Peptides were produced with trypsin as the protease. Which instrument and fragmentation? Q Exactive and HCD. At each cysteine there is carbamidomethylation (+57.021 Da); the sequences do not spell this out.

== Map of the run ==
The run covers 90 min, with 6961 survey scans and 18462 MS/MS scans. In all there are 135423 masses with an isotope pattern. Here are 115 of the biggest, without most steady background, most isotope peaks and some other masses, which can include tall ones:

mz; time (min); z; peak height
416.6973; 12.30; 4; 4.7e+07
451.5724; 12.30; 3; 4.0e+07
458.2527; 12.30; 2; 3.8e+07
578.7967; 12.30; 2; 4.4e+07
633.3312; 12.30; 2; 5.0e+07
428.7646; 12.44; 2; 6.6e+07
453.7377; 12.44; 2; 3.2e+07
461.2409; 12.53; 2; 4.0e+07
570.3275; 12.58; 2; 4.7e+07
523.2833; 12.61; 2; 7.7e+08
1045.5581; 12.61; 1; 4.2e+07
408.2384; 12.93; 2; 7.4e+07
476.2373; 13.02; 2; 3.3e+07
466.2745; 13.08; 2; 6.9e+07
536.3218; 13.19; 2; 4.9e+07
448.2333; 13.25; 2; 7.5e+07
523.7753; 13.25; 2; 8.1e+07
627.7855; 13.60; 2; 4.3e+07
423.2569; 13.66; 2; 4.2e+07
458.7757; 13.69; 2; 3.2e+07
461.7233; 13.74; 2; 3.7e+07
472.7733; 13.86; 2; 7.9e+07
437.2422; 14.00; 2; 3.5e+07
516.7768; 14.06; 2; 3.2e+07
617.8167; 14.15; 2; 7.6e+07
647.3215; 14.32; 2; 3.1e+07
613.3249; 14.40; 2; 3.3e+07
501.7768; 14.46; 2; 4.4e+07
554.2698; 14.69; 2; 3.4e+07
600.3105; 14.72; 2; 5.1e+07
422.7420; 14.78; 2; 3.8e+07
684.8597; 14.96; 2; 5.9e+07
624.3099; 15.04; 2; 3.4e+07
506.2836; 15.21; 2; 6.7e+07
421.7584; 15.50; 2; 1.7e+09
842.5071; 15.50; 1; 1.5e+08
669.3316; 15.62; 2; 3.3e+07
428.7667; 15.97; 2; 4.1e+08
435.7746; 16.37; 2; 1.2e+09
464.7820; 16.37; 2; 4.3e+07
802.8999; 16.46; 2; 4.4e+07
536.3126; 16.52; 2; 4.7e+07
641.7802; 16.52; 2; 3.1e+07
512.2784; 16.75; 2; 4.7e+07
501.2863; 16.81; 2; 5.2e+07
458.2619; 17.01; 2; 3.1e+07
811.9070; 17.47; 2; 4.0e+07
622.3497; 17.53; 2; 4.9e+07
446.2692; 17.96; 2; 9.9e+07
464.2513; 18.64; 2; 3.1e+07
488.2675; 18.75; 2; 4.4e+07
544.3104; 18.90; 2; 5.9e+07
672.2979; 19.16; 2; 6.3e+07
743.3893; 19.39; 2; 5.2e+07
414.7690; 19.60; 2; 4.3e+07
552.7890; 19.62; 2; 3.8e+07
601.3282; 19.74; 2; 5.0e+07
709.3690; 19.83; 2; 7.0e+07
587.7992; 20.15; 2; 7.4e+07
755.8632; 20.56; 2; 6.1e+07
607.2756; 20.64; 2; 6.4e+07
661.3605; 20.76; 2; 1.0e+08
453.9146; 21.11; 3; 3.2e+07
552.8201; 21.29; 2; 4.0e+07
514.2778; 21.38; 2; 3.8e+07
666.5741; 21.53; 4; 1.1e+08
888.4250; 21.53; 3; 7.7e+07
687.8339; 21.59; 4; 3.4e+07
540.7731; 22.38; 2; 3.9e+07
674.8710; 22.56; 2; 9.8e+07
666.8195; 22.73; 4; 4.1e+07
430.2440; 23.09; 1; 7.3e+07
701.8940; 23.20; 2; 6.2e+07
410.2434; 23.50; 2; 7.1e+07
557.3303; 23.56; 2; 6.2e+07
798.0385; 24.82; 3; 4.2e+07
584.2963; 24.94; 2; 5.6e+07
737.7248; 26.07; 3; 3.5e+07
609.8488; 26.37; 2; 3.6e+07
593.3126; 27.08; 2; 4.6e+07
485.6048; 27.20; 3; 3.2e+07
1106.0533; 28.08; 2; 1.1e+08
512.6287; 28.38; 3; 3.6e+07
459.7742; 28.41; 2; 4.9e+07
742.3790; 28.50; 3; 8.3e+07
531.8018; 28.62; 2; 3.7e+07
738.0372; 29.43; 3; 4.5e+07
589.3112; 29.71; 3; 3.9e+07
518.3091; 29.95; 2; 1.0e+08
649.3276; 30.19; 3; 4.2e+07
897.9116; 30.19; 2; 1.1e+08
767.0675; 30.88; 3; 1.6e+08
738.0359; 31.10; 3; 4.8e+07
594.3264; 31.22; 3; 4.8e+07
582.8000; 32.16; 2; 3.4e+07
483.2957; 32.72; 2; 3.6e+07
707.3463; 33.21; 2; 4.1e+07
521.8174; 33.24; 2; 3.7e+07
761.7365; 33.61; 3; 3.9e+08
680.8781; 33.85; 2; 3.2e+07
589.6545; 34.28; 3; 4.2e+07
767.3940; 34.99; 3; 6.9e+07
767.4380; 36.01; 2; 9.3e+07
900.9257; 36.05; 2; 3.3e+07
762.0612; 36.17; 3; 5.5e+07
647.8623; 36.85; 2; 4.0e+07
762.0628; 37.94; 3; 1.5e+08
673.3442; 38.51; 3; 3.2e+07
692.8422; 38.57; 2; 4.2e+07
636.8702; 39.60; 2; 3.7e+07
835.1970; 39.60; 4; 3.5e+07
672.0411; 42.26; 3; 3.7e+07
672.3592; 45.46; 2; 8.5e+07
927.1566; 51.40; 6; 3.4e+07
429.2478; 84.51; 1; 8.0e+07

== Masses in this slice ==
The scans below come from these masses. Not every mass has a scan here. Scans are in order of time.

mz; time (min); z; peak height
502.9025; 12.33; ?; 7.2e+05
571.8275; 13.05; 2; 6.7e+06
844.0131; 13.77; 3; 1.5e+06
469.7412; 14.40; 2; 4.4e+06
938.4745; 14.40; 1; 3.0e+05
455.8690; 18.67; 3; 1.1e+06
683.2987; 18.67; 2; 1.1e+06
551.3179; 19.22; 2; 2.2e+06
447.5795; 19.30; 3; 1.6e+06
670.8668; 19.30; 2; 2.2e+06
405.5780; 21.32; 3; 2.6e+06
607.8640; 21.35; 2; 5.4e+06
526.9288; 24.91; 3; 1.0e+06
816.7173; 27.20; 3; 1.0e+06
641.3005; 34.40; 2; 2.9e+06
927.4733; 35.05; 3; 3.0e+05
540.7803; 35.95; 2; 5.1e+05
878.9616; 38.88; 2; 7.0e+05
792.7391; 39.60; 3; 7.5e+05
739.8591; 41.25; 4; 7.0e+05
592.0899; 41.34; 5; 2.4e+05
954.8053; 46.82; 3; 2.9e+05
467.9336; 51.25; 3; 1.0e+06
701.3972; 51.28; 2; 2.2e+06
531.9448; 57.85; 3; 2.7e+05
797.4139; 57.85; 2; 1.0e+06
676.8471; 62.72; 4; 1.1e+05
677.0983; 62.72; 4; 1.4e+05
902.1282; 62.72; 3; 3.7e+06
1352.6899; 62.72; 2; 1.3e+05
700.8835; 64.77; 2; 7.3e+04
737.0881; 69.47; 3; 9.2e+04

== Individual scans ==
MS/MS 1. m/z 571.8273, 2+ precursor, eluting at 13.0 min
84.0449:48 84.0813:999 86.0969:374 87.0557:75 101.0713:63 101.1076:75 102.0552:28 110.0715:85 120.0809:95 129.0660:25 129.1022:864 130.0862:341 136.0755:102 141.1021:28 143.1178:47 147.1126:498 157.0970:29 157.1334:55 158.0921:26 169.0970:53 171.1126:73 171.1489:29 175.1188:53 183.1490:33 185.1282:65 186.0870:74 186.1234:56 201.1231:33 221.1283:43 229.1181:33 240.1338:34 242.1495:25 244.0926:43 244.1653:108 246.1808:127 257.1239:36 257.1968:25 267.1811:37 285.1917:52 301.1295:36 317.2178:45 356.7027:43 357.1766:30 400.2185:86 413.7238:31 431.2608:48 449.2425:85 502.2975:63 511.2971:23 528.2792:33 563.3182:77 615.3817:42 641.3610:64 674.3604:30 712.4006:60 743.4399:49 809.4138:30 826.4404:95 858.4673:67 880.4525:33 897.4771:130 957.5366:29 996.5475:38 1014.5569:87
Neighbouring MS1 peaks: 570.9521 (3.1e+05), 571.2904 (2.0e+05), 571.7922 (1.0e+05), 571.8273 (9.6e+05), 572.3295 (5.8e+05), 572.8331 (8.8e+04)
Top hit: KGVDQLANAVK
Chance of being right: 0.90
Runners-up: none
Identified fragments:
  147.1126 y1+
  246.1808 y2+
  317.2178 y3+
  431.2608 y4+
  502.2975 y5+
  615.3817 y6+
  743.4399 y7+
  858.4673 y8+
  957.5366 y9+
  1014.5569 y10+
  186.1234 b2+
  285.1917 b3+
  400.2185 b4+
  528.2792 b5+
  641.3610 b6+
  712.4006 b7+
  356.7027 b7++
  826.4404 b8+
  413.7238 b8++
  897.4771 b9+
  449.2425 b9++
  996.5475 b10+
  129.1022 y1-H2O+
  130.0862 y1-NH3+
  169.0970 b2-NH3+
  267.1811 b3-H2O+
  809.4138 b8-NH3+
  880.4525 b9-NH3+
  101.1076 a1+
  257.1968 a3+
  563.3182 precursor-NH3++
  143.1178 AV-CO internal
  157.0970 GV internal
  157.1334 LA-CO internal
  158.0921 AN-CO internal
  171.1126 AV internal
  185.1282 LA internal
  186.0870 AN internal
  242.1495 QL internal
  244.0926 DQ internal
  257.1239 ANA internal
  357.1766 DQL internal
  84.0449 imm Q-NH3
  84.0813 imm K-NH3
  86.0969 imm L/I
  87.0557 imm N
  101.0713 imm Q

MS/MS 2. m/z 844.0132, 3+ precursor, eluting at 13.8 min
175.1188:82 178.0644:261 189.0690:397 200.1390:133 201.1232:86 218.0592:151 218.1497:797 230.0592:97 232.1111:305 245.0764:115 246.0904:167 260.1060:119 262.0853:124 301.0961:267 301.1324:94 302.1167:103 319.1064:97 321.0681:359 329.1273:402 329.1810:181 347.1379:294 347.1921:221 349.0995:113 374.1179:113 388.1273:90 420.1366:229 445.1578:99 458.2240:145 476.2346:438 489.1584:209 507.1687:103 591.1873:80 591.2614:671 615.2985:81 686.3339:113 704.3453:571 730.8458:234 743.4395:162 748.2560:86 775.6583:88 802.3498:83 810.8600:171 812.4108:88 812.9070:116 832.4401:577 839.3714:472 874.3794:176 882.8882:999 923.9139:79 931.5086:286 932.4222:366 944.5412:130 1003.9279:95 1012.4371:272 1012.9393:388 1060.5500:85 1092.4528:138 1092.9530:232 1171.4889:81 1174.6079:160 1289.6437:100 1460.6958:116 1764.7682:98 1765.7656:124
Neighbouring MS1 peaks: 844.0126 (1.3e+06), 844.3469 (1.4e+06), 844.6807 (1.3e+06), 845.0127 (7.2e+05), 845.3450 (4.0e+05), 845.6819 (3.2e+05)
Top hit: GMGTCCVSGCGNDNEVKIDEEAK
Chance of being right: 0.99
Runners-up: none
Identified fragments:
  218.1497 y2+
  347.1921 y3+
  476.2346 y4+
  591.2614 y5+
  704.3453 y6+
  832.4401 y7+
  931.5086 y8+
  1060.5500 y9+
  1460.6958 y13+
  730.8458 y13++
  810.8600 y14++
  839.3714 y15++
  1764.7682 y16+
  882.8882 y16++
  932.4222 y17++
  1012.4371 y18++
  1092.4528 y19++
  1171.4889 y21++
  189.0690 b2+
  246.0904 b3+
  347.1379 b4+
  507.1687 b5+
  200.1390 y2-H2O+
  201.1232 y2-NH3+
  329.1810 y3-H2O+
  458.2240 y4-H2O+
  686.3339 y6-H2O+
  802.3498 y14-NH3++
  874.3794 y16-NH3++
  923.9139 y17-NH3++
  1003.9279 y18-NH3++
  329.1273 b4-H2O+
  489.1584 b5-H2O+
  748.2560 b7-H2O+
  218.0592 GC internal
  232.1111 CV-CO internal
  245.0764 DE internal
  260.1060 CV internal
  262.0853 TC internal
  301.0961 GTC-H2O internal
  319.1064 GTC internal
  321.0681 CC internal
  374.1179 DEE internal
  420.1366 CCV internal
  445.1578 DEEA internal
  1012.9393 y18++ 13C
  1092.9530 y19++ 13C
  1765.7656 y16+ 13C

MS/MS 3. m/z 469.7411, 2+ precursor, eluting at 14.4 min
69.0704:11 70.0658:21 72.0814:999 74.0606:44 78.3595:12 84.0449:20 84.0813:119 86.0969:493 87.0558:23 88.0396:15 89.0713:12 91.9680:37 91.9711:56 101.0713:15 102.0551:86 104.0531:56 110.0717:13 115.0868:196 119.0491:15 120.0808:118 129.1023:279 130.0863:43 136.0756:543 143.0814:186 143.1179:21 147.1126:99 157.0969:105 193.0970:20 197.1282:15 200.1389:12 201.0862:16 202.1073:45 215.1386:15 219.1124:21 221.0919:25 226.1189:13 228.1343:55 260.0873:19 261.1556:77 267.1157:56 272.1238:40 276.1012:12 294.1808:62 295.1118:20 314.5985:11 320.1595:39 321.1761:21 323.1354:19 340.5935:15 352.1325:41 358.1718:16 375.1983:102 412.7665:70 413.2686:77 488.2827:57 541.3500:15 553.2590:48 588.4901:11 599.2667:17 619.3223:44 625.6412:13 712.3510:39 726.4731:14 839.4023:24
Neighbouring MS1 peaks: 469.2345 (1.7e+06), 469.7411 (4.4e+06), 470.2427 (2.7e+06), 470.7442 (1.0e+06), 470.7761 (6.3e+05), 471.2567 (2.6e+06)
Top hit: VGYMLNNK
Chance of being right: 0.99
Runners-up: none
Identified fragments:
  147.1126 y1+
  261.1556 y2+
  375.1983 y3+
  488.2827 y4+
  619.3223 y5+
  839.4023 y7+
  157.0969 b2+
  320.1595 b3+
  130.0863 y1-NH3+
  358.1718 y3-NH3+
  129.1023 a2+
  193.0970 GY-CO internal
  200.1389 LN-CO internal
  221.0919 GY internal
  228.1343 LN internal
  267.1157 YM-CO internal
  295.1118 YM internal
  352.1325 GYM internal
  72.0814 imm V
  84.0813 imm K-NH3
  86.0969 imm L/I
  87.0558 imm N
  104.0531 imm M
  136.0756 imm Y

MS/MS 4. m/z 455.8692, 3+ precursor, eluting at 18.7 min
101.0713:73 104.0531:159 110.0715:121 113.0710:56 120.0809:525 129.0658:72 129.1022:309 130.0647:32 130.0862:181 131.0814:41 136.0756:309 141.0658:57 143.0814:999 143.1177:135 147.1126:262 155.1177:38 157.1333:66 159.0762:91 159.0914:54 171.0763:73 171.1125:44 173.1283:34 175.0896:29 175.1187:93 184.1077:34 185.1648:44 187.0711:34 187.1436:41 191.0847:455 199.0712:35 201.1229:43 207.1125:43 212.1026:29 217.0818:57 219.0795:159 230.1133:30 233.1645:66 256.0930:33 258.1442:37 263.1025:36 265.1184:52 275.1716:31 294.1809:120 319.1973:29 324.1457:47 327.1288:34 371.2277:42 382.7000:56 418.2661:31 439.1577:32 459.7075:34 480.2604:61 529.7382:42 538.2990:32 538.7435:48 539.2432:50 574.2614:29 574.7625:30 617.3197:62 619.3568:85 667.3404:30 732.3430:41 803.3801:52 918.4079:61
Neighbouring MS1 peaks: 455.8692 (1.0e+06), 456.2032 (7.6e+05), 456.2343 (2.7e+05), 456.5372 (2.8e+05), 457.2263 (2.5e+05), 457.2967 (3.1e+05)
Top hit: SMAGTDADHWFK
Chance of being right: 0.99
Runners-up: none
Identified fragments:
  147.1126 y1+
  294.1809 y2+
  480.2604 y3+
  617.3197 y4+
  732.3430 y5+
  803.3801 y6+
  918.4079 y7+
  459.7075 y7++
  538.7435 y9++
  574.2614 y10++
  219.0795 b2+
  129.1022 y1-H2O+
  130.0862 y1-NH3+
  529.7382 y9-H2O++
  191.0847 a2+
  101.0713 AG-CO internal
  129.0658 AG internal
  131.0814 GT-CO internal
  141.0658 GT-H2O internal
  159.0762 GT internal
  187.0711 DA internal
  199.0712 TD-H2O internal
  212.1026 AGT-H2O internal
  217.0818 TD internal
  230.1133 AGT internal
  324.1457 HW internal
  439.1577 DADH internal
  104.0531 imm M
  110.0715 imm H
  120.0809 imm F
  159.0914 imm W
  539.2432 y9++ 13C
  574.7625 y10++ 13C

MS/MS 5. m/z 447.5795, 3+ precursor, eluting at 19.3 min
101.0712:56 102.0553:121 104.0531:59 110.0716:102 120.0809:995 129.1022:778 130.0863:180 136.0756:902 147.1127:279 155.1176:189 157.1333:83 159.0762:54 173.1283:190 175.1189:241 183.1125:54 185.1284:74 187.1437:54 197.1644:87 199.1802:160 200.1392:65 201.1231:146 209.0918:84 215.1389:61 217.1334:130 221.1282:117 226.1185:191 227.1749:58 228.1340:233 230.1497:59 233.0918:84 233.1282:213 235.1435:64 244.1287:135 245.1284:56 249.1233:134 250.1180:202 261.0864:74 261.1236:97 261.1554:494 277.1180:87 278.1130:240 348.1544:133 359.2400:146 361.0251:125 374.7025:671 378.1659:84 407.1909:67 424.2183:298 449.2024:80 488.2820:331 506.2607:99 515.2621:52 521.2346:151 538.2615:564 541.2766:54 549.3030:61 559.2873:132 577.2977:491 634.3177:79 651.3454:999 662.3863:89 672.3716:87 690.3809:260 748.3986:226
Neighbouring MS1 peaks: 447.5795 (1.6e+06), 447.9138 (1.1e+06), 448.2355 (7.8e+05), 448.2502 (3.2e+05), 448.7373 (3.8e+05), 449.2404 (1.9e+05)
Top hit: KTFEALLNYNK
Chance of being right: 0.99
Runners-up: none
Identified fragments:
  147.1127 y1+
  261.1554 y2+
  424.2183 y3+
  538.2615 y4+
  651.3454 y5+
  230.1497 b2+
  506.2607 b4+
  577.2977 b5+
  690.3809 b6+
  129.1022 y1-H2O+
  130.0863 y1-NH3+
  244.1287 y2-NH3+
  407.1909 y3-NH3+
  521.2346 y4-NH3+
  261.1236 y4-NH3++
  634.3177 y5-NH3+
  559.2873 b5-H2O+
  672.3716 b6-H2O+
  549.3030 a5+
  662.3863 a6+
  157.1333 AL-CO internal
  185.1284 AL internal
  199.1802 LL-CO internal
  200.1392 LN-CO internal
  221.1282 TF-CO internal
  227.1749 LL internal
  228.1340 LN internal
  249.1233 TF internal
  250.1180 NY-CO internal
  277.1180 FE internal
  278.1130 NY internal
  348.1544 FEA internal
  378.1659 TFE internal
  449.2024 TFEA internal
  102.0553 imm E
  120.0809 imm F
  136.0756 imm Y

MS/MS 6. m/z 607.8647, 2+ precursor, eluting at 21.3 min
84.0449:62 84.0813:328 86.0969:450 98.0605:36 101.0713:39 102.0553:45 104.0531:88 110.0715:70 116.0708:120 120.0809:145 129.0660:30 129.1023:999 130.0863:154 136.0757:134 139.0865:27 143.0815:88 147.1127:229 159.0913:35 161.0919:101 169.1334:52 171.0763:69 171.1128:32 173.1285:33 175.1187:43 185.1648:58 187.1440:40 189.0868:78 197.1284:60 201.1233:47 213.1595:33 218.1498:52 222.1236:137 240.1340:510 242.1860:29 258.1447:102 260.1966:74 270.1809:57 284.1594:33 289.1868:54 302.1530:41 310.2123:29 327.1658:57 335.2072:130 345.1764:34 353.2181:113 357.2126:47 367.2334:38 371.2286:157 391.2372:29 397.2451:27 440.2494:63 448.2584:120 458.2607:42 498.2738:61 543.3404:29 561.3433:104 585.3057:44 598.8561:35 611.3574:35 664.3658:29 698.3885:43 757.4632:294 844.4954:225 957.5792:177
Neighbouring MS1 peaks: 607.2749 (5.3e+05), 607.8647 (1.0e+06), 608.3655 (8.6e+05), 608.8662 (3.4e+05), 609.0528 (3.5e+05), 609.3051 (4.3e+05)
Top hit: EKLSPVLGMIK
Chance of being right: 0.99
Runners-up: none
Identified fragments:
  147.1127 y1+
  260.1966 y2+
  391.2372 y3+
  448.2584 y4+
  561.3433 y5+
  757.4632 y7+
  844.4954 y8+
  957.5792 y9+
  543.3404 y10++
  258.1447 b2+
  371.2286 b3+
  458.2607 b4+
  129.1023 y1-H2O+
  130.0863 y1-NH3+
  242.1860 y2-H2O+
  240.1340 b2-H2O+
  353.2181 b3-H2O+
  440.2494 b4-H2O+
  102.0553 a1+
  598.8561 precursor-H2O++
  169.1334 PV-CO internal
  171.1128 LG internal
  173.1285 LS-CO internal
  185.1648 VL-CO internal
  197.1284 PV internal
  201.1233 LS internal
  213.1595 VL internal
  270.1809 VLG internal
  284.1594 SPV internal
  302.1530 LGM internal
  310.2123 PVL internal
  367.2334 PVLG internal
  397.2451 LSPV internal
  498.2738 PVLGM internal
  611.3574 PVLGMI internal
  84.0449 imm E-H2O
  84.0813 imm K-NH3
  86.0969 imm L/I
  104.0531 imm M

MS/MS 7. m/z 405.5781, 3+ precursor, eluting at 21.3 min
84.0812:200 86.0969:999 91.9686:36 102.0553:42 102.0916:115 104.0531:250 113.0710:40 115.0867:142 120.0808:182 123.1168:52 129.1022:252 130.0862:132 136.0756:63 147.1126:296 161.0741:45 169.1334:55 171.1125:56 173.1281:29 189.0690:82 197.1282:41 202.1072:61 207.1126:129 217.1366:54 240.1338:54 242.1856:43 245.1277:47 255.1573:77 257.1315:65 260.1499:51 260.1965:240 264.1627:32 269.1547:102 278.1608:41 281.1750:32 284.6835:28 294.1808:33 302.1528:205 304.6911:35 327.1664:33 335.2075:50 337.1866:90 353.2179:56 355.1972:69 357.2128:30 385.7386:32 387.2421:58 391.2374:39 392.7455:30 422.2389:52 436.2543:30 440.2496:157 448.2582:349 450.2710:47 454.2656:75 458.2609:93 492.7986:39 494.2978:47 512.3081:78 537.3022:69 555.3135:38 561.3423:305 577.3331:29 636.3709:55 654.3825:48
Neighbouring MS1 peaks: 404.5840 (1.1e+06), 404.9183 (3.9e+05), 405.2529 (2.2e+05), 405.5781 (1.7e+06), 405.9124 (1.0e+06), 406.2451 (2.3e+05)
Same neutral mass as scan 6, in a different charge state and at about the same time. The peaks in common include scan 6's b4+, y1+, y2+, y3+, y4+ and y5+.
Top hit: EKLSPVLGMIK
Chance of being right: 0.99
Runners-up: none
Identified fragments:
  147.1126 y1+
  260.1965 y2+
  391.2374 y3+
  448.2582 y4+
  561.3423 y5+
  281.1750 y5++
  458.2609 b4+
  555.3135 b5+
  278.1608 b5++
  654.3825 b6+
  129.1022 y1-H2O+
  130.0862 y1-NH3+
  242.1856 y2-H2O+
  240.1338 b2-H2O+
  353.2179 b3-H2O+
  440.2496 b4-H2O+
  537.3022 b5-H2O+
  269.1547 b5-H2O++
  636.3709 b6-H2O+
  102.0553 a1+
  161.0741 GM-CO internal
  169.1334 PV-CO internal
  171.1125 LG internal
  189.0690 GM internal
  197.1282 PV internal
  302.1528 LGM internal
  84.0812 imm K-NH3
  86.0969 imm L/I
  104.0531 imm M

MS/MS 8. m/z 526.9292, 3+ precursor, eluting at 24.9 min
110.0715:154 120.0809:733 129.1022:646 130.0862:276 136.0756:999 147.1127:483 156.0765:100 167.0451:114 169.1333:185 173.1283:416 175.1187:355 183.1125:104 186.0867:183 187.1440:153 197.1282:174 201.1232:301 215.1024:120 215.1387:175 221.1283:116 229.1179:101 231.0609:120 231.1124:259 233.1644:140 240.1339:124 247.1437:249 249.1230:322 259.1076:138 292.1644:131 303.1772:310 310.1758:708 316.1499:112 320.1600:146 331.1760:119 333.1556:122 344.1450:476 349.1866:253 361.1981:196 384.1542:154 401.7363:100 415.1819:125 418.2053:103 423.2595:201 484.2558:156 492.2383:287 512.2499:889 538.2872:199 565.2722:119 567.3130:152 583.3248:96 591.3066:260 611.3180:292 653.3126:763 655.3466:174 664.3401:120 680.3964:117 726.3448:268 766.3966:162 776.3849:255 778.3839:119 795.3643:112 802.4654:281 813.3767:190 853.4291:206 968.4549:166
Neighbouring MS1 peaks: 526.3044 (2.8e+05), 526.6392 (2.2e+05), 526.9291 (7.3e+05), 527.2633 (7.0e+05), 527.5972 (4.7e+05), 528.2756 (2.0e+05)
Top hit: KGYYVDSLDDLYK
Chance of being right: 0.99
Runners-up: none
Identified fragments:
  147.1127 y1+
  310.1758 y2+
  423.2595 y3+
  538.2872 y4+
  653.3126 y5+
  766.3966 y6+
  853.4291 y7+
  968.4549 y8+
  349.1866 b3+
  512.2499 b4+
  611.3180 b5+
  726.3448 b6+
  813.3767 b7+
  129.1022 y1-H2O+
  130.0862 y1-NH3+
  292.1644 y2-H2O+
  331.1760 b3-H2O+
  795.3643 b7-H2O+
  484.2558 a4+
  583.3248 a5+
  173.1283 SL-CO internal
  183.1125 SL-H2O internal
  201.1232 SL internal
  215.1024 VD internal
  229.1179 LD internal
  231.0609 DD internal
  316.1499 DSL internal
  344.1450 LDD internal
  384.1542 GYY internal
  136.0756 imm Y

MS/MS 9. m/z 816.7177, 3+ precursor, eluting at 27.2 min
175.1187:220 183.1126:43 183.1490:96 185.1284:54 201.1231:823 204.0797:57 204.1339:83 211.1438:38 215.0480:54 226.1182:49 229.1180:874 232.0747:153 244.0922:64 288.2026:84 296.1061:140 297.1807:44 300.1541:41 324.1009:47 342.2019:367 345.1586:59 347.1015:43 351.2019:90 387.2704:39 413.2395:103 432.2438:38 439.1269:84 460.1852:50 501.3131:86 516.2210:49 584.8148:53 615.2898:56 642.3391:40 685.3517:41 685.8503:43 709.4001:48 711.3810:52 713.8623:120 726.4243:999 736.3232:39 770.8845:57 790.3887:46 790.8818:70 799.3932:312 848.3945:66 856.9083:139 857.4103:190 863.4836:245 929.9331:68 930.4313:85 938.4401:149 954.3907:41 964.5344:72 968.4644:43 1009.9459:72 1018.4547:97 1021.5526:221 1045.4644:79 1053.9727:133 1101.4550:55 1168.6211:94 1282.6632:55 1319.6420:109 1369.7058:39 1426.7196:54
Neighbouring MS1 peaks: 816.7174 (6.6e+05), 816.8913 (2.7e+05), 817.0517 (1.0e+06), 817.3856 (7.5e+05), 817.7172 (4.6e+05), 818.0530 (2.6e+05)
Top hit: DLIACYDGNGSNFGTHPQNVLR
Chance of being right: 0.70
Runners-up: DLLACYDGNGSNFGTHPQNVLR [0.30]
Identified fragments (first sequence):
  175.1187 y1+
  288.2026 y2+
  387.2704 y3+
  501.3131 y4+
  726.4243 y6+
  863.4836 y7+
  432.2438 y7++
  964.5344 y8+
  1021.5526 y9+
  1168.6211 y10+
  584.8148 y10++
  1282.6632 y11+
  1369.7058 y12+
  685.3517 y12++
  1426.7196 y13+
  713.8623 y13++
  770.8845 y14++
  799.3932 y15++
  856.9083 y16++
  938.4401 y17++
  1018.4547 y18++
  1053.9727 y19++
  229.1180 b2+
  342.2019 b3+
  413.2395 b4+
  709.4001 y6-NH3+
  790.3887 y15-H2O++
  790.8818 y15-NH3++
  848.3945 y16-NH3++
  929.9331 y17-NH3++
  1009.9459 y18-NH3++
  1045.4644 y19-NH3++
  201.1231 a2+
  185.1284 IA internal
  204.0797 AC-CO internal
  226.1182 PQ internal
  232.0747 AC internal
  296.1061 CY-CO internal
  324.1009 CY internal
  345.1586 IAC internal
  439.1269 CYD internal
  685.8503 y12++ 13C
  857.4103 y16++ 13C
  930.4313 y17-NH3++ 13C

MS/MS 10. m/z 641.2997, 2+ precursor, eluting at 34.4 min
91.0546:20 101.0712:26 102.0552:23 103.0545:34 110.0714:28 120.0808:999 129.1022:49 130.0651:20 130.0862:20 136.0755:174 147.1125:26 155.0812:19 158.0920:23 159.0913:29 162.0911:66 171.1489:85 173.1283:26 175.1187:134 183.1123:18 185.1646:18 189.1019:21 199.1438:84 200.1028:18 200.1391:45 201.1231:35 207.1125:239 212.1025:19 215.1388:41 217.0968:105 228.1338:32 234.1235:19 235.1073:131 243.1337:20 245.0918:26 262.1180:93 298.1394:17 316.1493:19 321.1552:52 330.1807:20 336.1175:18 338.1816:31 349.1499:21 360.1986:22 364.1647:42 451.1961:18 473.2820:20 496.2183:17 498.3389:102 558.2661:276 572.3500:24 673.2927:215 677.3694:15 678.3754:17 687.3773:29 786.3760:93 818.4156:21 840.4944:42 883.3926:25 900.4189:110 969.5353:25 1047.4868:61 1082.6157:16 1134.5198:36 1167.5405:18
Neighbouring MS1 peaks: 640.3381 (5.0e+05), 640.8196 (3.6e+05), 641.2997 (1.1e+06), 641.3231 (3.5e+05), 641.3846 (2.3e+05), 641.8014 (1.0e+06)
Top hit: FSFNIDGYYR
Chance of being right: 0.99
Runners-up: none
Identified fragments:
  175.1187 y1+
  338.1816 y2+
  558.2661 y4+
  673.2927 y5+
  786.3760 y6+
  900.4189 y7+
  1047.4868 y8+
  1134.5198 y9+
  235.1073 b2+
  496.2183 b4+
  158.0920 y1-NH3+
  321.1552 y2-NH3+
  883.3926 y7-NH3+
  217.0968 b2-H2O+
  364.1647 b3-H2O+
  207.1125 a2+
  200.1391 NI-CO internal
  228.1338 NI internal
  234.1235 FN-CO internal
  262.1180 FN internal
  336.1175 DGY internal
  349.1499 SFN internal
  120.0808 imm F
  136.0755 imm Y

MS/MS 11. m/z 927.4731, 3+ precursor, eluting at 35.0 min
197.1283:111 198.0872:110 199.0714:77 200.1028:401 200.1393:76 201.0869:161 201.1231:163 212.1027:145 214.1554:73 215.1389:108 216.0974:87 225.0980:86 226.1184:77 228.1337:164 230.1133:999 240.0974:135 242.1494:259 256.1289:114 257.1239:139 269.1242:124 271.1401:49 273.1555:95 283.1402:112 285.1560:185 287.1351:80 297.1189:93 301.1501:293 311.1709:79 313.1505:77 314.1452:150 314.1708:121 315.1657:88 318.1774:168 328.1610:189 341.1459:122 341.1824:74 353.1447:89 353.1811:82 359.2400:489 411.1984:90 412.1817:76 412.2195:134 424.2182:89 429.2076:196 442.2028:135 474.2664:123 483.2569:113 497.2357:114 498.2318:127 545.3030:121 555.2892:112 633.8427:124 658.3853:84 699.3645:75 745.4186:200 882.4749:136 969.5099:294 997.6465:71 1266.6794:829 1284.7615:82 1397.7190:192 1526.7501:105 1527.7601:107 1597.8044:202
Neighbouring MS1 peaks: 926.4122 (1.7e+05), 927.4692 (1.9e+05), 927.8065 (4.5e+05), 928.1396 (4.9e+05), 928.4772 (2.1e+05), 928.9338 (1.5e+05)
Top hit: TGAAQSINAQQIAEMPSISHSIADIAR
Chance of being right: 0.99
Runners-up: none
Identified fragments:
  359.2400 y3+
  474.2664 y4+
  545.3030 y5+
  273.1555 y5++
  658.3853 y6+
  745.4186 y7+
  882.4749 y8+
  969.5099 y9+
  1266.6794 y12+
  633.8427 y12++
  1397.7190 y13+
  699.3645 y13++
  1526.7501 y14+
  1597.8044 y15+
  230.1133 b3+
  301.1501 b4+
  429.2076 b5+
  212.1027 b3-H2O+
  283.1402 b4-H2O+
  411.1984 b5-H2O+
  412.1817 b5-NH3+
  498.2318 b6-H2O+
  198.0872 QS-H2O internal
  200.1028 AQ internal
  200.1393 IN-CO internal
  201.0869 AE internal
  201.1231 SI internal
  214.1554 QI-CO internal
  216.0974 QS internal
  225.0980 SH internal
  228.1337 IN internal
  242.1494 QI internal
  257.1239 QQ internal
  269.1242 AQS-H2O internal
  271.1401 AAQ internal
  287.1351 AQS internal
  314.1452 NAQ internal
  314.1708 IAE internal
  315.1657 SIN internal
  328.1610 AQQ internal
  442.2028 NAQQ internal
  1527.7601 y14+ 13C

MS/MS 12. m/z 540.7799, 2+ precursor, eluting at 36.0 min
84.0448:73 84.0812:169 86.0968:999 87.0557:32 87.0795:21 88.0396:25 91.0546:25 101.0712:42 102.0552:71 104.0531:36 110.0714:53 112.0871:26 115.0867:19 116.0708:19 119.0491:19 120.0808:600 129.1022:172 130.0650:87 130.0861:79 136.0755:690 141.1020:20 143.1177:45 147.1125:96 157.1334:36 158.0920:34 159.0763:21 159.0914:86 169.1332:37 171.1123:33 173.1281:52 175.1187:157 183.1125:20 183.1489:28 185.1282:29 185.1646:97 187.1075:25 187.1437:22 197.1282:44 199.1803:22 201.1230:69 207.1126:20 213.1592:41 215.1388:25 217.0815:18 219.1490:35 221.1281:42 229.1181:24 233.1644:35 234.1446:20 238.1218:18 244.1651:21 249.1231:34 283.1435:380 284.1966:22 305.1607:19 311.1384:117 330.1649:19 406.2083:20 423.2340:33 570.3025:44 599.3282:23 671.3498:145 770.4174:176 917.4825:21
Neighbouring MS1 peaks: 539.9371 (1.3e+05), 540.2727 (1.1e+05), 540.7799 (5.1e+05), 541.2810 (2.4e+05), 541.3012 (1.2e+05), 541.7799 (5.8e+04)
Top hit: unassigned

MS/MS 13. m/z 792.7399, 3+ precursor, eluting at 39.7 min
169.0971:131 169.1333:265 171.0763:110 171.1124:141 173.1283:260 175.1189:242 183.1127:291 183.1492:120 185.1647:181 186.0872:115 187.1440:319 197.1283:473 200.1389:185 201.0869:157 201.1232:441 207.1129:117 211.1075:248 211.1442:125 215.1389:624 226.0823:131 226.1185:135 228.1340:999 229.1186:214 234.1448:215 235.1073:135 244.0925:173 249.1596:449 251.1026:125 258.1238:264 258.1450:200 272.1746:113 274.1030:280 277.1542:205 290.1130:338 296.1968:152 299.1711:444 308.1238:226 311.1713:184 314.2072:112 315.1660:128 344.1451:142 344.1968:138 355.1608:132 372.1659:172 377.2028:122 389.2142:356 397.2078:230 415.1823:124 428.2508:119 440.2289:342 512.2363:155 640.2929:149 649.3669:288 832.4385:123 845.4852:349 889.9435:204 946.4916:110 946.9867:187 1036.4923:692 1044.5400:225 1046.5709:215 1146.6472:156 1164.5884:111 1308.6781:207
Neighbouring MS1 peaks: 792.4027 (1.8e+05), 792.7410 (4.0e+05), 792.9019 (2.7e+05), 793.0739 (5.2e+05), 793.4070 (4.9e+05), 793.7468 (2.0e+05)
Top hit: LNAWITVLDDAKPAENLDYSK
Chance of being right: 0.90
Runners-up: none
Identified fragments:
  234.1448 y2+
  397.2078 y3+
  512.2363 y4+
  1036.4923 y9+
  1164.5884 y10+
  889.9435 y16++
  946.4916 y17++
  228.1340 b2+
  299.1711 b3+
  211.1075 b2-NH3+
  200.1389 a2+
  296.1968 ITV-H2O internal
  314.2072 ITV internal
  315.1660 DAK internal
  344.1451 LDD internal
  372.1659 NAW internal
  415.1823 LDDA internal
  640.2929 PAENLD internal
  946.9867 y17++ 13C

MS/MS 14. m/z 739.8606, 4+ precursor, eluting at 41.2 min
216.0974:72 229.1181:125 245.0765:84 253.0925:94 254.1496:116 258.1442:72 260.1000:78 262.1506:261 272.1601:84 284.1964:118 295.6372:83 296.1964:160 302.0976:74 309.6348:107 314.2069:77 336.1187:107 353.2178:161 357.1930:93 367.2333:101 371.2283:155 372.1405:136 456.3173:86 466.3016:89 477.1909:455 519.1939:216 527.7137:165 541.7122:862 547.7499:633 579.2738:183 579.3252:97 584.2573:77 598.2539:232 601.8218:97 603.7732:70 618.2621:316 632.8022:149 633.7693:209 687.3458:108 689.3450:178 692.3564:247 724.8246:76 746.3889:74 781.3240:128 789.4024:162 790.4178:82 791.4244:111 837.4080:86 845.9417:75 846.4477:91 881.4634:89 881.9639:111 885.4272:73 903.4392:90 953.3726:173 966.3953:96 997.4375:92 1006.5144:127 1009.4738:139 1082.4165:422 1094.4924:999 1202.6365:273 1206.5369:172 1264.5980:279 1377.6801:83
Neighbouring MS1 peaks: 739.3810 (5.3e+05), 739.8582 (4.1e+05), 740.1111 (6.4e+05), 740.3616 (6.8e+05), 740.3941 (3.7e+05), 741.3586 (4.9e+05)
Top hit: HDHEVYGDEIALSLLGLPCEEFREK
Chance of being right: 0.99
Runners-up: none
Identified fragments:
  579.3252 y4+
  837.4080 y6+
  997.4375 y7+
  1094.4924 y8+
  547.7499 y8++
  1264.5980 y10+
  632.8022 y10++
  1377.6801 y11+
  689.3450 y11++
  789.4024 y13++
  845.9417 y14++
  881.4634 y15++
  253.0925 b2+
  519.1939 b4+
  260.1000 b4++
  618.2621 b5+
  309.6348 b5++
  781.3240 b6+
  953.3726 b8+
  477.1909 b8++
  1082.4165 b9+
  541.7122 b9++
  598.2539 b10++
  633.7693 b11++
  258.1442 y2-H2O+
  372.1405 b3-H2O+
  724.8246 b13-H2O++
  229.1181 EV internal
  245.0765 DE internal
  254.1496 ALS-H2O internal
  272.1601 ALS internal
  284.1964 LLG internal
  296.1964 LSL-H2O internal
  302.0976 GDE internal
  314.2069 LSL internal
  336.1187 YGD internal
  371.2283 SLLG internal
  846.4477 y14++ 13C
  881.9639 y15++ 13C

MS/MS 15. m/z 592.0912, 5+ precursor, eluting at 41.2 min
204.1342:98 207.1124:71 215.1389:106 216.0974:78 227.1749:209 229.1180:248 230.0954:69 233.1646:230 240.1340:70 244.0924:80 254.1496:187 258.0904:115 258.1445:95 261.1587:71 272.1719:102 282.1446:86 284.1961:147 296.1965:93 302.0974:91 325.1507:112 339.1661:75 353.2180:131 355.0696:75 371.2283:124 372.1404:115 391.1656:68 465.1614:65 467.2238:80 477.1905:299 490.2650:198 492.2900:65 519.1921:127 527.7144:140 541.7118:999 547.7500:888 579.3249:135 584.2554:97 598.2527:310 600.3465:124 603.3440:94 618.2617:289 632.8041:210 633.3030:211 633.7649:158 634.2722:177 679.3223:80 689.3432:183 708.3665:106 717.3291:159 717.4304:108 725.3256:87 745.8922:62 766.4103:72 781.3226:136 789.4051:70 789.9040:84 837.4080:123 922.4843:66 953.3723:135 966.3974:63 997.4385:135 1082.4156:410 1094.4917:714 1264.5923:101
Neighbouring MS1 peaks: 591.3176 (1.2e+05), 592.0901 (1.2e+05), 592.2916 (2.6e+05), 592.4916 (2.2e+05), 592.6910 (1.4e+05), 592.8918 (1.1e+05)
The same neutral mass as scan 14, in a different charge state and at about the same time. Shared peaks include that scan's y6+, y7+, y8+, y8++, y10+, y10++, y11++ and y13++.
Top hit: HDHEVYGDEIALSLLGLPCEEFREK
Chance of being right: 0.99
Runners-up: none
Identified fragments:
  579.3249 y4+
  708.3665 y5+
  837.4080 y6+
  997.4385 y7+
  1094.4917 y8+
  547.7500 y8++
  1264.5923 y10+
  632.8041 y10++
  689.3432 y11++
  745.8922 y12++
  789.4051 y13++
  519.1921 b4+
  618.2617 b5+
  781.3226 b6+
  391.1656 b6++
  953.3723 b8+
  477.1905 b8++
  1082.4156 b9+
  541.7118 b9++
  598.2527 b10++
  258.1445 y2-H2O+
  372.1404 b3-H2O+
  227.1749 LL internal
  229.1180 EV internal
  230.0954 PC-CO internal
  258.0904 PC internal
  284.1961 LLG internal
  302.0974 GDE internal
  371.2283 SLLG internal
  465.1614 YGDE internal
  633.3030 y10++ 13C
  789.9040 y13++ 13C

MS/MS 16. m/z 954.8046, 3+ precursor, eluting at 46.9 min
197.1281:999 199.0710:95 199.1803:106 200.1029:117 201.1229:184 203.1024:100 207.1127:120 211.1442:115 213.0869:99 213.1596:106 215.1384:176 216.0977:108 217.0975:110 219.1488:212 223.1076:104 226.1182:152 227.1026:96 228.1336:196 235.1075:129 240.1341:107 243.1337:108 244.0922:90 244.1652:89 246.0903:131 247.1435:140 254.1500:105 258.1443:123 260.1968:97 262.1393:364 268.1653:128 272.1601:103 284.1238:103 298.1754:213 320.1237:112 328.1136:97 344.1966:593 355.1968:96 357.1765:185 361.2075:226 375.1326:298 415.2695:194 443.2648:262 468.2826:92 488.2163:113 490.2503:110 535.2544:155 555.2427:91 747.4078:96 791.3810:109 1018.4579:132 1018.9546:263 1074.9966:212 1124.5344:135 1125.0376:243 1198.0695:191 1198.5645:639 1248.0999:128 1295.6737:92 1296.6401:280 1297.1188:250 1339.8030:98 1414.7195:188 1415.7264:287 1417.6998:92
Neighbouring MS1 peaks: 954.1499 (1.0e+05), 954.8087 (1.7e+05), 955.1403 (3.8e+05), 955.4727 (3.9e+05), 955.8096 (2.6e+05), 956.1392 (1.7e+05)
Top hit: TGLPVFVLENGIGWREDMTQEEVDK
Chance of being right: 0.90
Runners-up: none
Identified fragments:
  262.1393 y2+
  361.2075 y3+
  490.2503 y4+
  1018.4579 y17++
  1074.9966 y18++
  1124.5344 y19++
  1198.0695 y20++
  272.1601 b3+
  468.2826 b5+
  254.1500 b3-H2O+
  244.1652 a3+
  1018.9546 y17++ 13C
  1125.0376 y19++ 13C

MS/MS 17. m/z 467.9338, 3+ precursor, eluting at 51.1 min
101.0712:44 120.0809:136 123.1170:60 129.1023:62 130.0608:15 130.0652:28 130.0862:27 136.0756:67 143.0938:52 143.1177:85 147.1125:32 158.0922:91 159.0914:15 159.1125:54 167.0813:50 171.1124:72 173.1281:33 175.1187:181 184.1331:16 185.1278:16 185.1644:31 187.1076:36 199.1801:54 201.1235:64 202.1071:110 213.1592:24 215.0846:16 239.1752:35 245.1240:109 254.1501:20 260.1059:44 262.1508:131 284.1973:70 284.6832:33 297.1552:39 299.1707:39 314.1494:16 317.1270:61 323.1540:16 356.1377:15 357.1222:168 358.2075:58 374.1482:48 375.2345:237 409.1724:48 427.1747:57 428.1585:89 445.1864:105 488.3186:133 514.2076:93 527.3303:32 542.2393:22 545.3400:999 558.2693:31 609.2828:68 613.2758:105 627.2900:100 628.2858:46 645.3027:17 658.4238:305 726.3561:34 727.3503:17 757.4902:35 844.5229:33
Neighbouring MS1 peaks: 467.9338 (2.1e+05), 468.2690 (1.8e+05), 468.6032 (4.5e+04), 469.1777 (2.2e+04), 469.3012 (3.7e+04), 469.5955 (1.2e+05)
Top hit: QMNALSVLGLLSR
Chance of being right: 0.99
Runners-up: none
Identified fragments:
  175.1187 y1+
  262.1508 y2+
  375.2345 y3+
  488.3186 y4+
  545.3400 y5+
  658.4238 y6+
  757.4902 y7+
  844.5229 y8+
  260.1059 b2+
  374.1482 b3+
  445.1864 b4+
  558.2693 b5+
  645.3027 b6+
  158.0922 y1-NH3+
  245.1240 y2-NH3+
  358.2075 y3-NH3+
  527.3303 y5-H2O+
  356.1377 b3-H2O+
  357.1222 b3-NH3+
  427.1747 b4-H2O+
  428.1585 b4-NH3+
  627.2900 b6-H2O+
  726.3561 b7-H2O+
  727.3503 b7-NH3+
  101.0712 a1+
  143.1177 LG-CO internal
  159.1125 SV-CO internal
  171.1124 LG internal
  173.1281 LS-CO internal
  185.1278 AL internal
  185.1644 VL-CO internal
  187.1076 SV internal
  201.1235 LS internal
  213.1592 VL internal
  284.1973 LGL internal
  299.1707 NAL internal
  317.1270 MNA internal

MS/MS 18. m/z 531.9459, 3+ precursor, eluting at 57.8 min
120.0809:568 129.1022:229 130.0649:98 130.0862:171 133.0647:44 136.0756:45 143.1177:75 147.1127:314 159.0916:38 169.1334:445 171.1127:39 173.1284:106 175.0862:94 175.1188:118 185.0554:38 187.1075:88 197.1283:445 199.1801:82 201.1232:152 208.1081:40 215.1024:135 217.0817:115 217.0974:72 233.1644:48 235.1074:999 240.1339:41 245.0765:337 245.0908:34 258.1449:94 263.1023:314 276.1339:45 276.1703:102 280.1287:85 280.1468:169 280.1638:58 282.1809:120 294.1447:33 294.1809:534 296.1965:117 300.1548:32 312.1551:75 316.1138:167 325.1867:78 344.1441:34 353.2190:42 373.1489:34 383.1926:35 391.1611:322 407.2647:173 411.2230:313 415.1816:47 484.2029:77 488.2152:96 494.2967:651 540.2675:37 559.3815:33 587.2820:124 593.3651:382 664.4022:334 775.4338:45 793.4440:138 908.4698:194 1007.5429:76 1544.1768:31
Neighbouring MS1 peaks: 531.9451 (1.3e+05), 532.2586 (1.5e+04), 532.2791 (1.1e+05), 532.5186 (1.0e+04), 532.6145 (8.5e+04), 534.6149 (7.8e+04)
Top hit: DFQPVVDEAVSLFK
Chance of being right: 0.99
Runners-up: none
Identified fragments:
  147.1127 y1+
  294.1809 y2+
  407.2647 y3+
  494.2967 y4+
  593.3651 y5+
  664.4022 y6+
  793.4440 y7+
  908.4698 y8+
  1007.5429 y9+
  263.1023 b2+
  391.1611 b3+
  488.2152 b4+
  587.2820 b5+
  129.1022 y1-H2O+
  130.0862 y1-NH3+
  276.1703 y2-H2O+
  775.4338 y7-H2O+
  245.0908 b2-H2O+
  373.1489 b3-H2O+
  235.1074 a2+
  143.1177 AV-CO internal
  169.1334 PV-CO internal
  171.1127 AV internal
  173.1284 SL-CO internal
  187.1075 VS internal
  197.1283 PV internal
  201.1232 SL internal
  215.1024 VD internal
  217.0817 DE-CO internal
  240.1339 AVS-H2O internal
  245.0765 DE internal
  258.1449 AVS internal
  276.1339 FQ internal
  296.1965 PVV internal
  300.1548 EAV internal
  316.1138 DEA internal
  325.1867 QPV internal
  344.1441 VDE internal
  411.2230 PVVD internal
  415.1816 VDEA internal
  540.2675 PVVDE internal
  120.0809 imm F

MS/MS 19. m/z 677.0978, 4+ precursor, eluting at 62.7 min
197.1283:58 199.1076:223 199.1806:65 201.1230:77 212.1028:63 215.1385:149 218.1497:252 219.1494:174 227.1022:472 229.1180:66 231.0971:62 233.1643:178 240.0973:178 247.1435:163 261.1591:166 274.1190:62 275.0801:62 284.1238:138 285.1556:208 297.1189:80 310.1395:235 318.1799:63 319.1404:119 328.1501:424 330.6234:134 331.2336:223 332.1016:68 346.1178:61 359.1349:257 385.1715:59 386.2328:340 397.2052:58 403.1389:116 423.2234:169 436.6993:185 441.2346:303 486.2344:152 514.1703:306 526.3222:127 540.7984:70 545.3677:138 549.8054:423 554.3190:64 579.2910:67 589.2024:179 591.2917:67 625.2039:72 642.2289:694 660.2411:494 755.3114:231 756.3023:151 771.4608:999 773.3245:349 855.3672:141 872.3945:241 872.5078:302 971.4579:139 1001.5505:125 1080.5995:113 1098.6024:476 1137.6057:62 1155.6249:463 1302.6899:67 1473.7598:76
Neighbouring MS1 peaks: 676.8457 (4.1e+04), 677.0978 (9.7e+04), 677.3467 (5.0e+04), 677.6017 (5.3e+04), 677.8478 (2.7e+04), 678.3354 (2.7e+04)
Top hit: EQGCNALVVFLGNFGPETPETLIAK selected as M+1
Chance of being right: 0.98
Runners-up: none
Identified fragments:
  218.1497 y2+
  331.2336 y3+
  545.3677 y5+
  771.4608 y7+
  386.2328 y7++
  872.5078 y8+
  1001.5505 y9+
  1098.6024 y10+
  549.8054 y10++
  1155.6249 y11+
  1302.6899 y12+
  1473.7598 y14+
  589.2024 b5+
  660.2411 b6+
  773.3245 b7+
  872.3945 b8+
  971.4579 b9+
  201.1230 y2-NH3+
  1080.5995 y10-H2O+
  540.7984 y10-H2O++
  1137.6057 y11-H2O+
  240.0973 b2-H2O+
  297.1189 b3-H2O+
  642.2289 b6-H2O+
  755.3114 b7-H2O+
  756.3023 b7-NH3+
  855.3672 b8-NH3+
  197.1283 TL-H2O internal
  199.1076 TP internal
  215.1385 TL internal
  219.1494 VF-CO internal
  227.1022 PE internal
  231.0971 ET internal
  233.1643 FL-CO internal
  247.1435 VF internal
  261.1591 FL internal
  275.0801 CN internal
  284.1238 GPE internal
  285.1556 LGN internal
  310.1395 PET-H2O internal
  318.1799 FLG internal
  319.1404 GNF internal
  328.1501 PET internal
  332.1016 GCN internal
  346.1178 QGC internal
  385.1715 GPET internal
  403.1389 GCNA internal
  441.2346 PETL internal
  554.3190 PETLI internal

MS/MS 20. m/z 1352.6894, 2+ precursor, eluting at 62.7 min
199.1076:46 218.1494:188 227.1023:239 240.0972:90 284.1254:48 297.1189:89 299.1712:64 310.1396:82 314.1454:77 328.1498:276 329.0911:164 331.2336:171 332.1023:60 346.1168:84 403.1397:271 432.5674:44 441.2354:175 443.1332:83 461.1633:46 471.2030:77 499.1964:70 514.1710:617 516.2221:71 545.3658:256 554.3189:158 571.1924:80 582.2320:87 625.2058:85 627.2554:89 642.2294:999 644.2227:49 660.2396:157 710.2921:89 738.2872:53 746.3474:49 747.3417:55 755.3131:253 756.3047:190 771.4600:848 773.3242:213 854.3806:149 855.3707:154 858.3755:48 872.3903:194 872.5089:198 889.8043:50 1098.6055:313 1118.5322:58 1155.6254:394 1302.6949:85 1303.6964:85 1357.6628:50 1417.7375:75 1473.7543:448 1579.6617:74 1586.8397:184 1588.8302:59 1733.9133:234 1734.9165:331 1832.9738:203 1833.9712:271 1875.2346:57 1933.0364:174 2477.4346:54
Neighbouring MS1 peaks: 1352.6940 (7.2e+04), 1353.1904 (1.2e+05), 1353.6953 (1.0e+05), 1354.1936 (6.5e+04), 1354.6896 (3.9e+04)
Top hit: EQGCNALVVFLGNFGPETPETLIAK
Chance of being right: 0.99
Runners-up: none
Identified fragments:
  218.1494 y2+
  331.2336 y3+
  545.3658 y5+
  771.4600 y7+
  872.5089 y8+
  1098.6055 y10+
  1155.6254 y11+
  1302.6949 y12+
  1473.7543 y14+
  1586.8397 y15+
  1733.9133 y16+
  1832.9738 y17+
  660.2396 b6+
  773.3242 b7+
  872.3903 b8+
  1118.5322 b10+
  240.0972 b2-H2O+
  297.1189 b3-H2O+
  571.1924 b5-H2O+
  642.2294 b6-H2O+
  755.3131 b7-H2O+
  756.3047 b7-NH3+
  854.3806 b8-H2O+
  855.3707 b8-NH3+
  199.1076 TP internal
  227.1023 PE internal
  284.1254 GPE internal
  299.1712 NAL internal
  310.1396 PET-H2O internal
  328.1498 PET internal
  332.1023 GCN internal
  346.1168 QGC internal
  403.1397 GCNA internal
  441.2354 PETL internal
  554.3189 PETLI internal
  1303.6964 y12+ 13C
  1734.9165 y16+ 13C
  1833.9712 y17+ 13C

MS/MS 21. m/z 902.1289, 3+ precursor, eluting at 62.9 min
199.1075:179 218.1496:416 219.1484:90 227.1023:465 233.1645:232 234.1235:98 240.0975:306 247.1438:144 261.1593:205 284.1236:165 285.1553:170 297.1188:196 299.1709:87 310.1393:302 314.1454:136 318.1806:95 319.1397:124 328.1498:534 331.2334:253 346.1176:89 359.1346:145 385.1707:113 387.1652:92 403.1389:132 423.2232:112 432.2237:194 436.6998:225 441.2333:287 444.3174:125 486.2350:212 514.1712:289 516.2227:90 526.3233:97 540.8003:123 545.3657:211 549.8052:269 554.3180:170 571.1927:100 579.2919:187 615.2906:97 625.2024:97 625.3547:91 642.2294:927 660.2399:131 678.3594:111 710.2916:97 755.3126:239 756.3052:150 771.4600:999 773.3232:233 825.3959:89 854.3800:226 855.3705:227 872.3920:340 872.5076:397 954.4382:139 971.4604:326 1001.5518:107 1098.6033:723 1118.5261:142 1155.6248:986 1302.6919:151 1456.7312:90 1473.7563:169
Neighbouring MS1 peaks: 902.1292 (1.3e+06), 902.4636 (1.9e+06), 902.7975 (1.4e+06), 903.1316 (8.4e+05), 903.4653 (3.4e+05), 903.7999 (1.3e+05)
Same neutral mass as scan 20, in a different charge state and at about the same time. Recurring here: that scan's y3+, y5+, y7+, y8+, y10+, y11+, y12+ and y14+.
Top hit: EQGCNALVVFLGNFGPETPETLIAK
Chance of being right: 0.99
Runners-up: none
Identified fragments:
  218.1496 y2+
  331.2334 y3+
  444.3174 y4+
  545.3657 y5+
  771.4600 y7+
  872.5076 y8+
  1001.5518 y9+
  1098.6033 y10+
  549.8052 y10++
  1155.6248 y11+
  1302.6919 y12+
  1473.7563 y14+
  660.2399 b6+
  773.3232 b7+
  872.3920 b8+
  971.4604 b9+
  1118.5261 b10+
  540.8003 y10-H2O++
  1456.7312 y14-NH3+
  240.0975 b2-H2O+
  297.1188 b3-H2O+
  571.1927 b5-H2O+
  642.2294 b6-H2O+
  755.3126 b7-H2O+
  854.3800 b8-H2O+
  855.3705 b8-NH3+
  954.4382 b9-NH3+
  199.1075 TP internal
  219.1484 VF-CO internal
  227.1023 PE internal
  233.1645 FL-CO internal
  247.1438 VF internal
  261.1593 FL internal
  284.1236 GPE internal
  285.1553 LGN internal
  299.1709 NAL internal
  310.1393 PET-H2O internal
  318.1806 FLG internal
  319.1397 GNF internal
  328.1498 PET internal
  346.1176 QGC internal
  385.1707 GPET internal
  403.1389 GCNA internal
  432.2237 FLGN internal
  441.2333 PETL internal
  554.3180 PETLI internal
  625.3547 PETLIA internal

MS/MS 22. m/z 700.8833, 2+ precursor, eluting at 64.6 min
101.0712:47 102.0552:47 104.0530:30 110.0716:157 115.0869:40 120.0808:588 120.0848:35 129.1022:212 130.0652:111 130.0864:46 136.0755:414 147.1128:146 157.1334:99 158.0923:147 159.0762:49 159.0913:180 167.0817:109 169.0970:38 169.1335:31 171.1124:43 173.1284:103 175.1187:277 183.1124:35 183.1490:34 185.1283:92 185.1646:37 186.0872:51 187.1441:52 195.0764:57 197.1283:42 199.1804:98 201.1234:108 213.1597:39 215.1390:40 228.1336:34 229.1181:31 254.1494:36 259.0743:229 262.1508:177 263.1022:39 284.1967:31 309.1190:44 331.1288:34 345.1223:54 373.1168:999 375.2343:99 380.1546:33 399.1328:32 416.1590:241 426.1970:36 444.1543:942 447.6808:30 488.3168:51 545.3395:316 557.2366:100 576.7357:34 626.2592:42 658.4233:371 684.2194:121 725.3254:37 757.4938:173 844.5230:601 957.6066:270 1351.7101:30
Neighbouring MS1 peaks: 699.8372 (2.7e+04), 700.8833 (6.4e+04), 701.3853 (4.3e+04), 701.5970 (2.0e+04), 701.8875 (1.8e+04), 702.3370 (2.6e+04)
Compared with scan 17, this peptide measures about 1.03 Da lighter. Shared peaks include that scan's y1+, y2+, y3+, y4+, y5+, y6+, y7+ and y8+. Moved by the same mass: that scan's b2+ to 259.0743, b3+ to 373.1168, b4+ to 444.1543, b5+ to 557.2366.
Top hit: [Gln->pyro-Glu]-QM[Oxidation]NALSVLGLLSR
Chance of being right: 0.99
Runners-up: none
Identified fragments:
  175.1187 y1+
  262.1508 y2+
  375.2343 y3+
  488.3168 y4+
  545.3395 y5+
  658.4233 y6+
  757.4938 y7+
  844.5230 y8+
  957.6066 y9+
  259.0743 b2+
  373.1168 b3+
  444.1543 b4+
  557.2366 b5+
  158.0923 y1-NH3+
  195.0764 b2-CH4SO+
  309.1190 b3-CH4SO+
  380.1546 b4-CH4SO+
  626.2592 b6-H2O+
  725.3254 b7-H2O+
  345.1223 a3+
  416.1590 a4+
  157.1334 AL-CO internal
  171.1124 LG internal
  173.1284 LS-CO internal
  183.1124 LS-H2O internal
  185.1283 AL internal
  185.1646 VL-CO internal
  186.0872 NA internal
  201.1234 LS internal
  213.1597 VL internal
  284.1967 LGL internal
  101.0712 imm Q
  104.0530 imm M

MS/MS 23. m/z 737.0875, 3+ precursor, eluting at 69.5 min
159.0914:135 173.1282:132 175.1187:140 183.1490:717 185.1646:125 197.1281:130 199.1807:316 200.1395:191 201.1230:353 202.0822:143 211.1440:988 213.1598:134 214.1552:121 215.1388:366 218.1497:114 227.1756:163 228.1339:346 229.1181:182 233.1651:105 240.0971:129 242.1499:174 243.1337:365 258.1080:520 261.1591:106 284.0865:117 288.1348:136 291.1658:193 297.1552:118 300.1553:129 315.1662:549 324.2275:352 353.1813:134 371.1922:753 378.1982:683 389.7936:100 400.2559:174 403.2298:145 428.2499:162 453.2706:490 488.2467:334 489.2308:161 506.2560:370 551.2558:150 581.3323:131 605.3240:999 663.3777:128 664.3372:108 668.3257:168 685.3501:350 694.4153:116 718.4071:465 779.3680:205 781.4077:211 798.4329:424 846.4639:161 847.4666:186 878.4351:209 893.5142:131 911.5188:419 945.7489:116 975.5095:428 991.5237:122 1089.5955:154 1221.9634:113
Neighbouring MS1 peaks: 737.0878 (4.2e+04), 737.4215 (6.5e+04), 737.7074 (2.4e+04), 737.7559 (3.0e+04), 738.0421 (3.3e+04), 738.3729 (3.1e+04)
Top hit: ISNIQEILPLLEQIVQSGSK
Chance of being right: 0.99
Runners-up: none
Identified fragments:
  291.1658 y3+
  378.1982 y4+
  506.2560 y5+
  605.3240 y6+
  718.4071 y7+
  846.4639 y8+
  975.5095 y9+
  201.1230 b2+
  315.1662 b3+
  428.2499 b4+
  685.3501 b6+
  798.4329 b7+
  911.5188 b8+
  488.2467 y5-H2O+
  489.2308 y5-NH3+
  297.1552 b3-H2O+
  668.3257 b6-NH3+
  781.4077 b7-NH3+
  893.5142 b8-H2O+
  173.1282 a2+
  400.2559 a4+
  183.1490 LP-CO internal
  185.1646 IV-CO internal
  199.1807 IL-CO internal
  200.1395 NI-CO internal
  202.0822 SN internal
  211.1440 LP internal
  213.1598 IV internal
  214.1552 IQ-CO internal
  215.1388 EI-CO internal
  227.1756 IL internal
  228.1339 NI internal
  240.0971 QE-H2O internal
  242.1499 IQ internal
  243.1337 EI internal
  258.1080 QE internal
  324.2275 ILP internal
  353.1813 IQE-H2O internal
  371.1922 IQE internal
  453.2706 EILP internal
  581.3323 PLLEQ internal
  694.4153 PLLEQI internal

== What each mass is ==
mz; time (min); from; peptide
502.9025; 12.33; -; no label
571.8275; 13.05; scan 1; KGVDQLANAVK
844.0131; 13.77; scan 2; GMGTCCVSGCGNDNEVKIDEEAK
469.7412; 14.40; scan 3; VGYMLNNK
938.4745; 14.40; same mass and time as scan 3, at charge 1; VGYMLNNK
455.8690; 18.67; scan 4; SMAGTDADHWFK
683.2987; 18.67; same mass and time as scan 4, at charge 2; SMAGTDADHWFK
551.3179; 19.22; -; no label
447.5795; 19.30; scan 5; KTFEALLNYNK
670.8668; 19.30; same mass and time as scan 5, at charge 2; KTFEALLNYNK
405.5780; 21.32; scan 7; EKLSPVLGMIK
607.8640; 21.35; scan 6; EKLSPVLGMIK
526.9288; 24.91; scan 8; KGYYVDSLDDLYK
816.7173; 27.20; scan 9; DLIACYDGNGSNFGTHPQNVLR (I or L uncertain)
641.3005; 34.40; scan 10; FSFNIDGYYR
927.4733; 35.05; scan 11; TGAAQSINAQQIAEMPSISHSIADIAR
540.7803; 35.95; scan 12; no label
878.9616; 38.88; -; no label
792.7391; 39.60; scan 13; LNAWITVLDDAKPAENLDYSK
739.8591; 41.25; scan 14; HDHEVYGDEIALSLLGLPCEEFREK
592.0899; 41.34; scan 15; HDHEVYGDEIALSLLGLPCEEFREK
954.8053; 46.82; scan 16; TGLPVFVLENGIGWREDMTQEEVDK
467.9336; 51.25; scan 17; QMNALSVLGLLSR
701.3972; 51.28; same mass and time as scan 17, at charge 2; QMNALSVLGLLSR
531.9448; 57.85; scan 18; DFQPVVDEAVSLFK
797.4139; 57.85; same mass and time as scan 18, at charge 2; DFQPVVDEAVSLFK
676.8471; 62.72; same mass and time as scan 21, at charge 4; EQGCNALVVFLGNFGPETPETLIAK
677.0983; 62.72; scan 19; EQGCNALVVFLGNFGPETPETLIAK selected as M+1
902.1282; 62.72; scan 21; EQGCNALVVFLGNFGPETPETLIAK
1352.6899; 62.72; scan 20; EQGCNALVVFLGNFGPETPETLIAK
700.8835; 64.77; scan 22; [Gln->pyro-Glu]-QM[Oxidation]NALSVLGLLSR
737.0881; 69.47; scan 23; ISNIQEILPLLEQIVQSGSK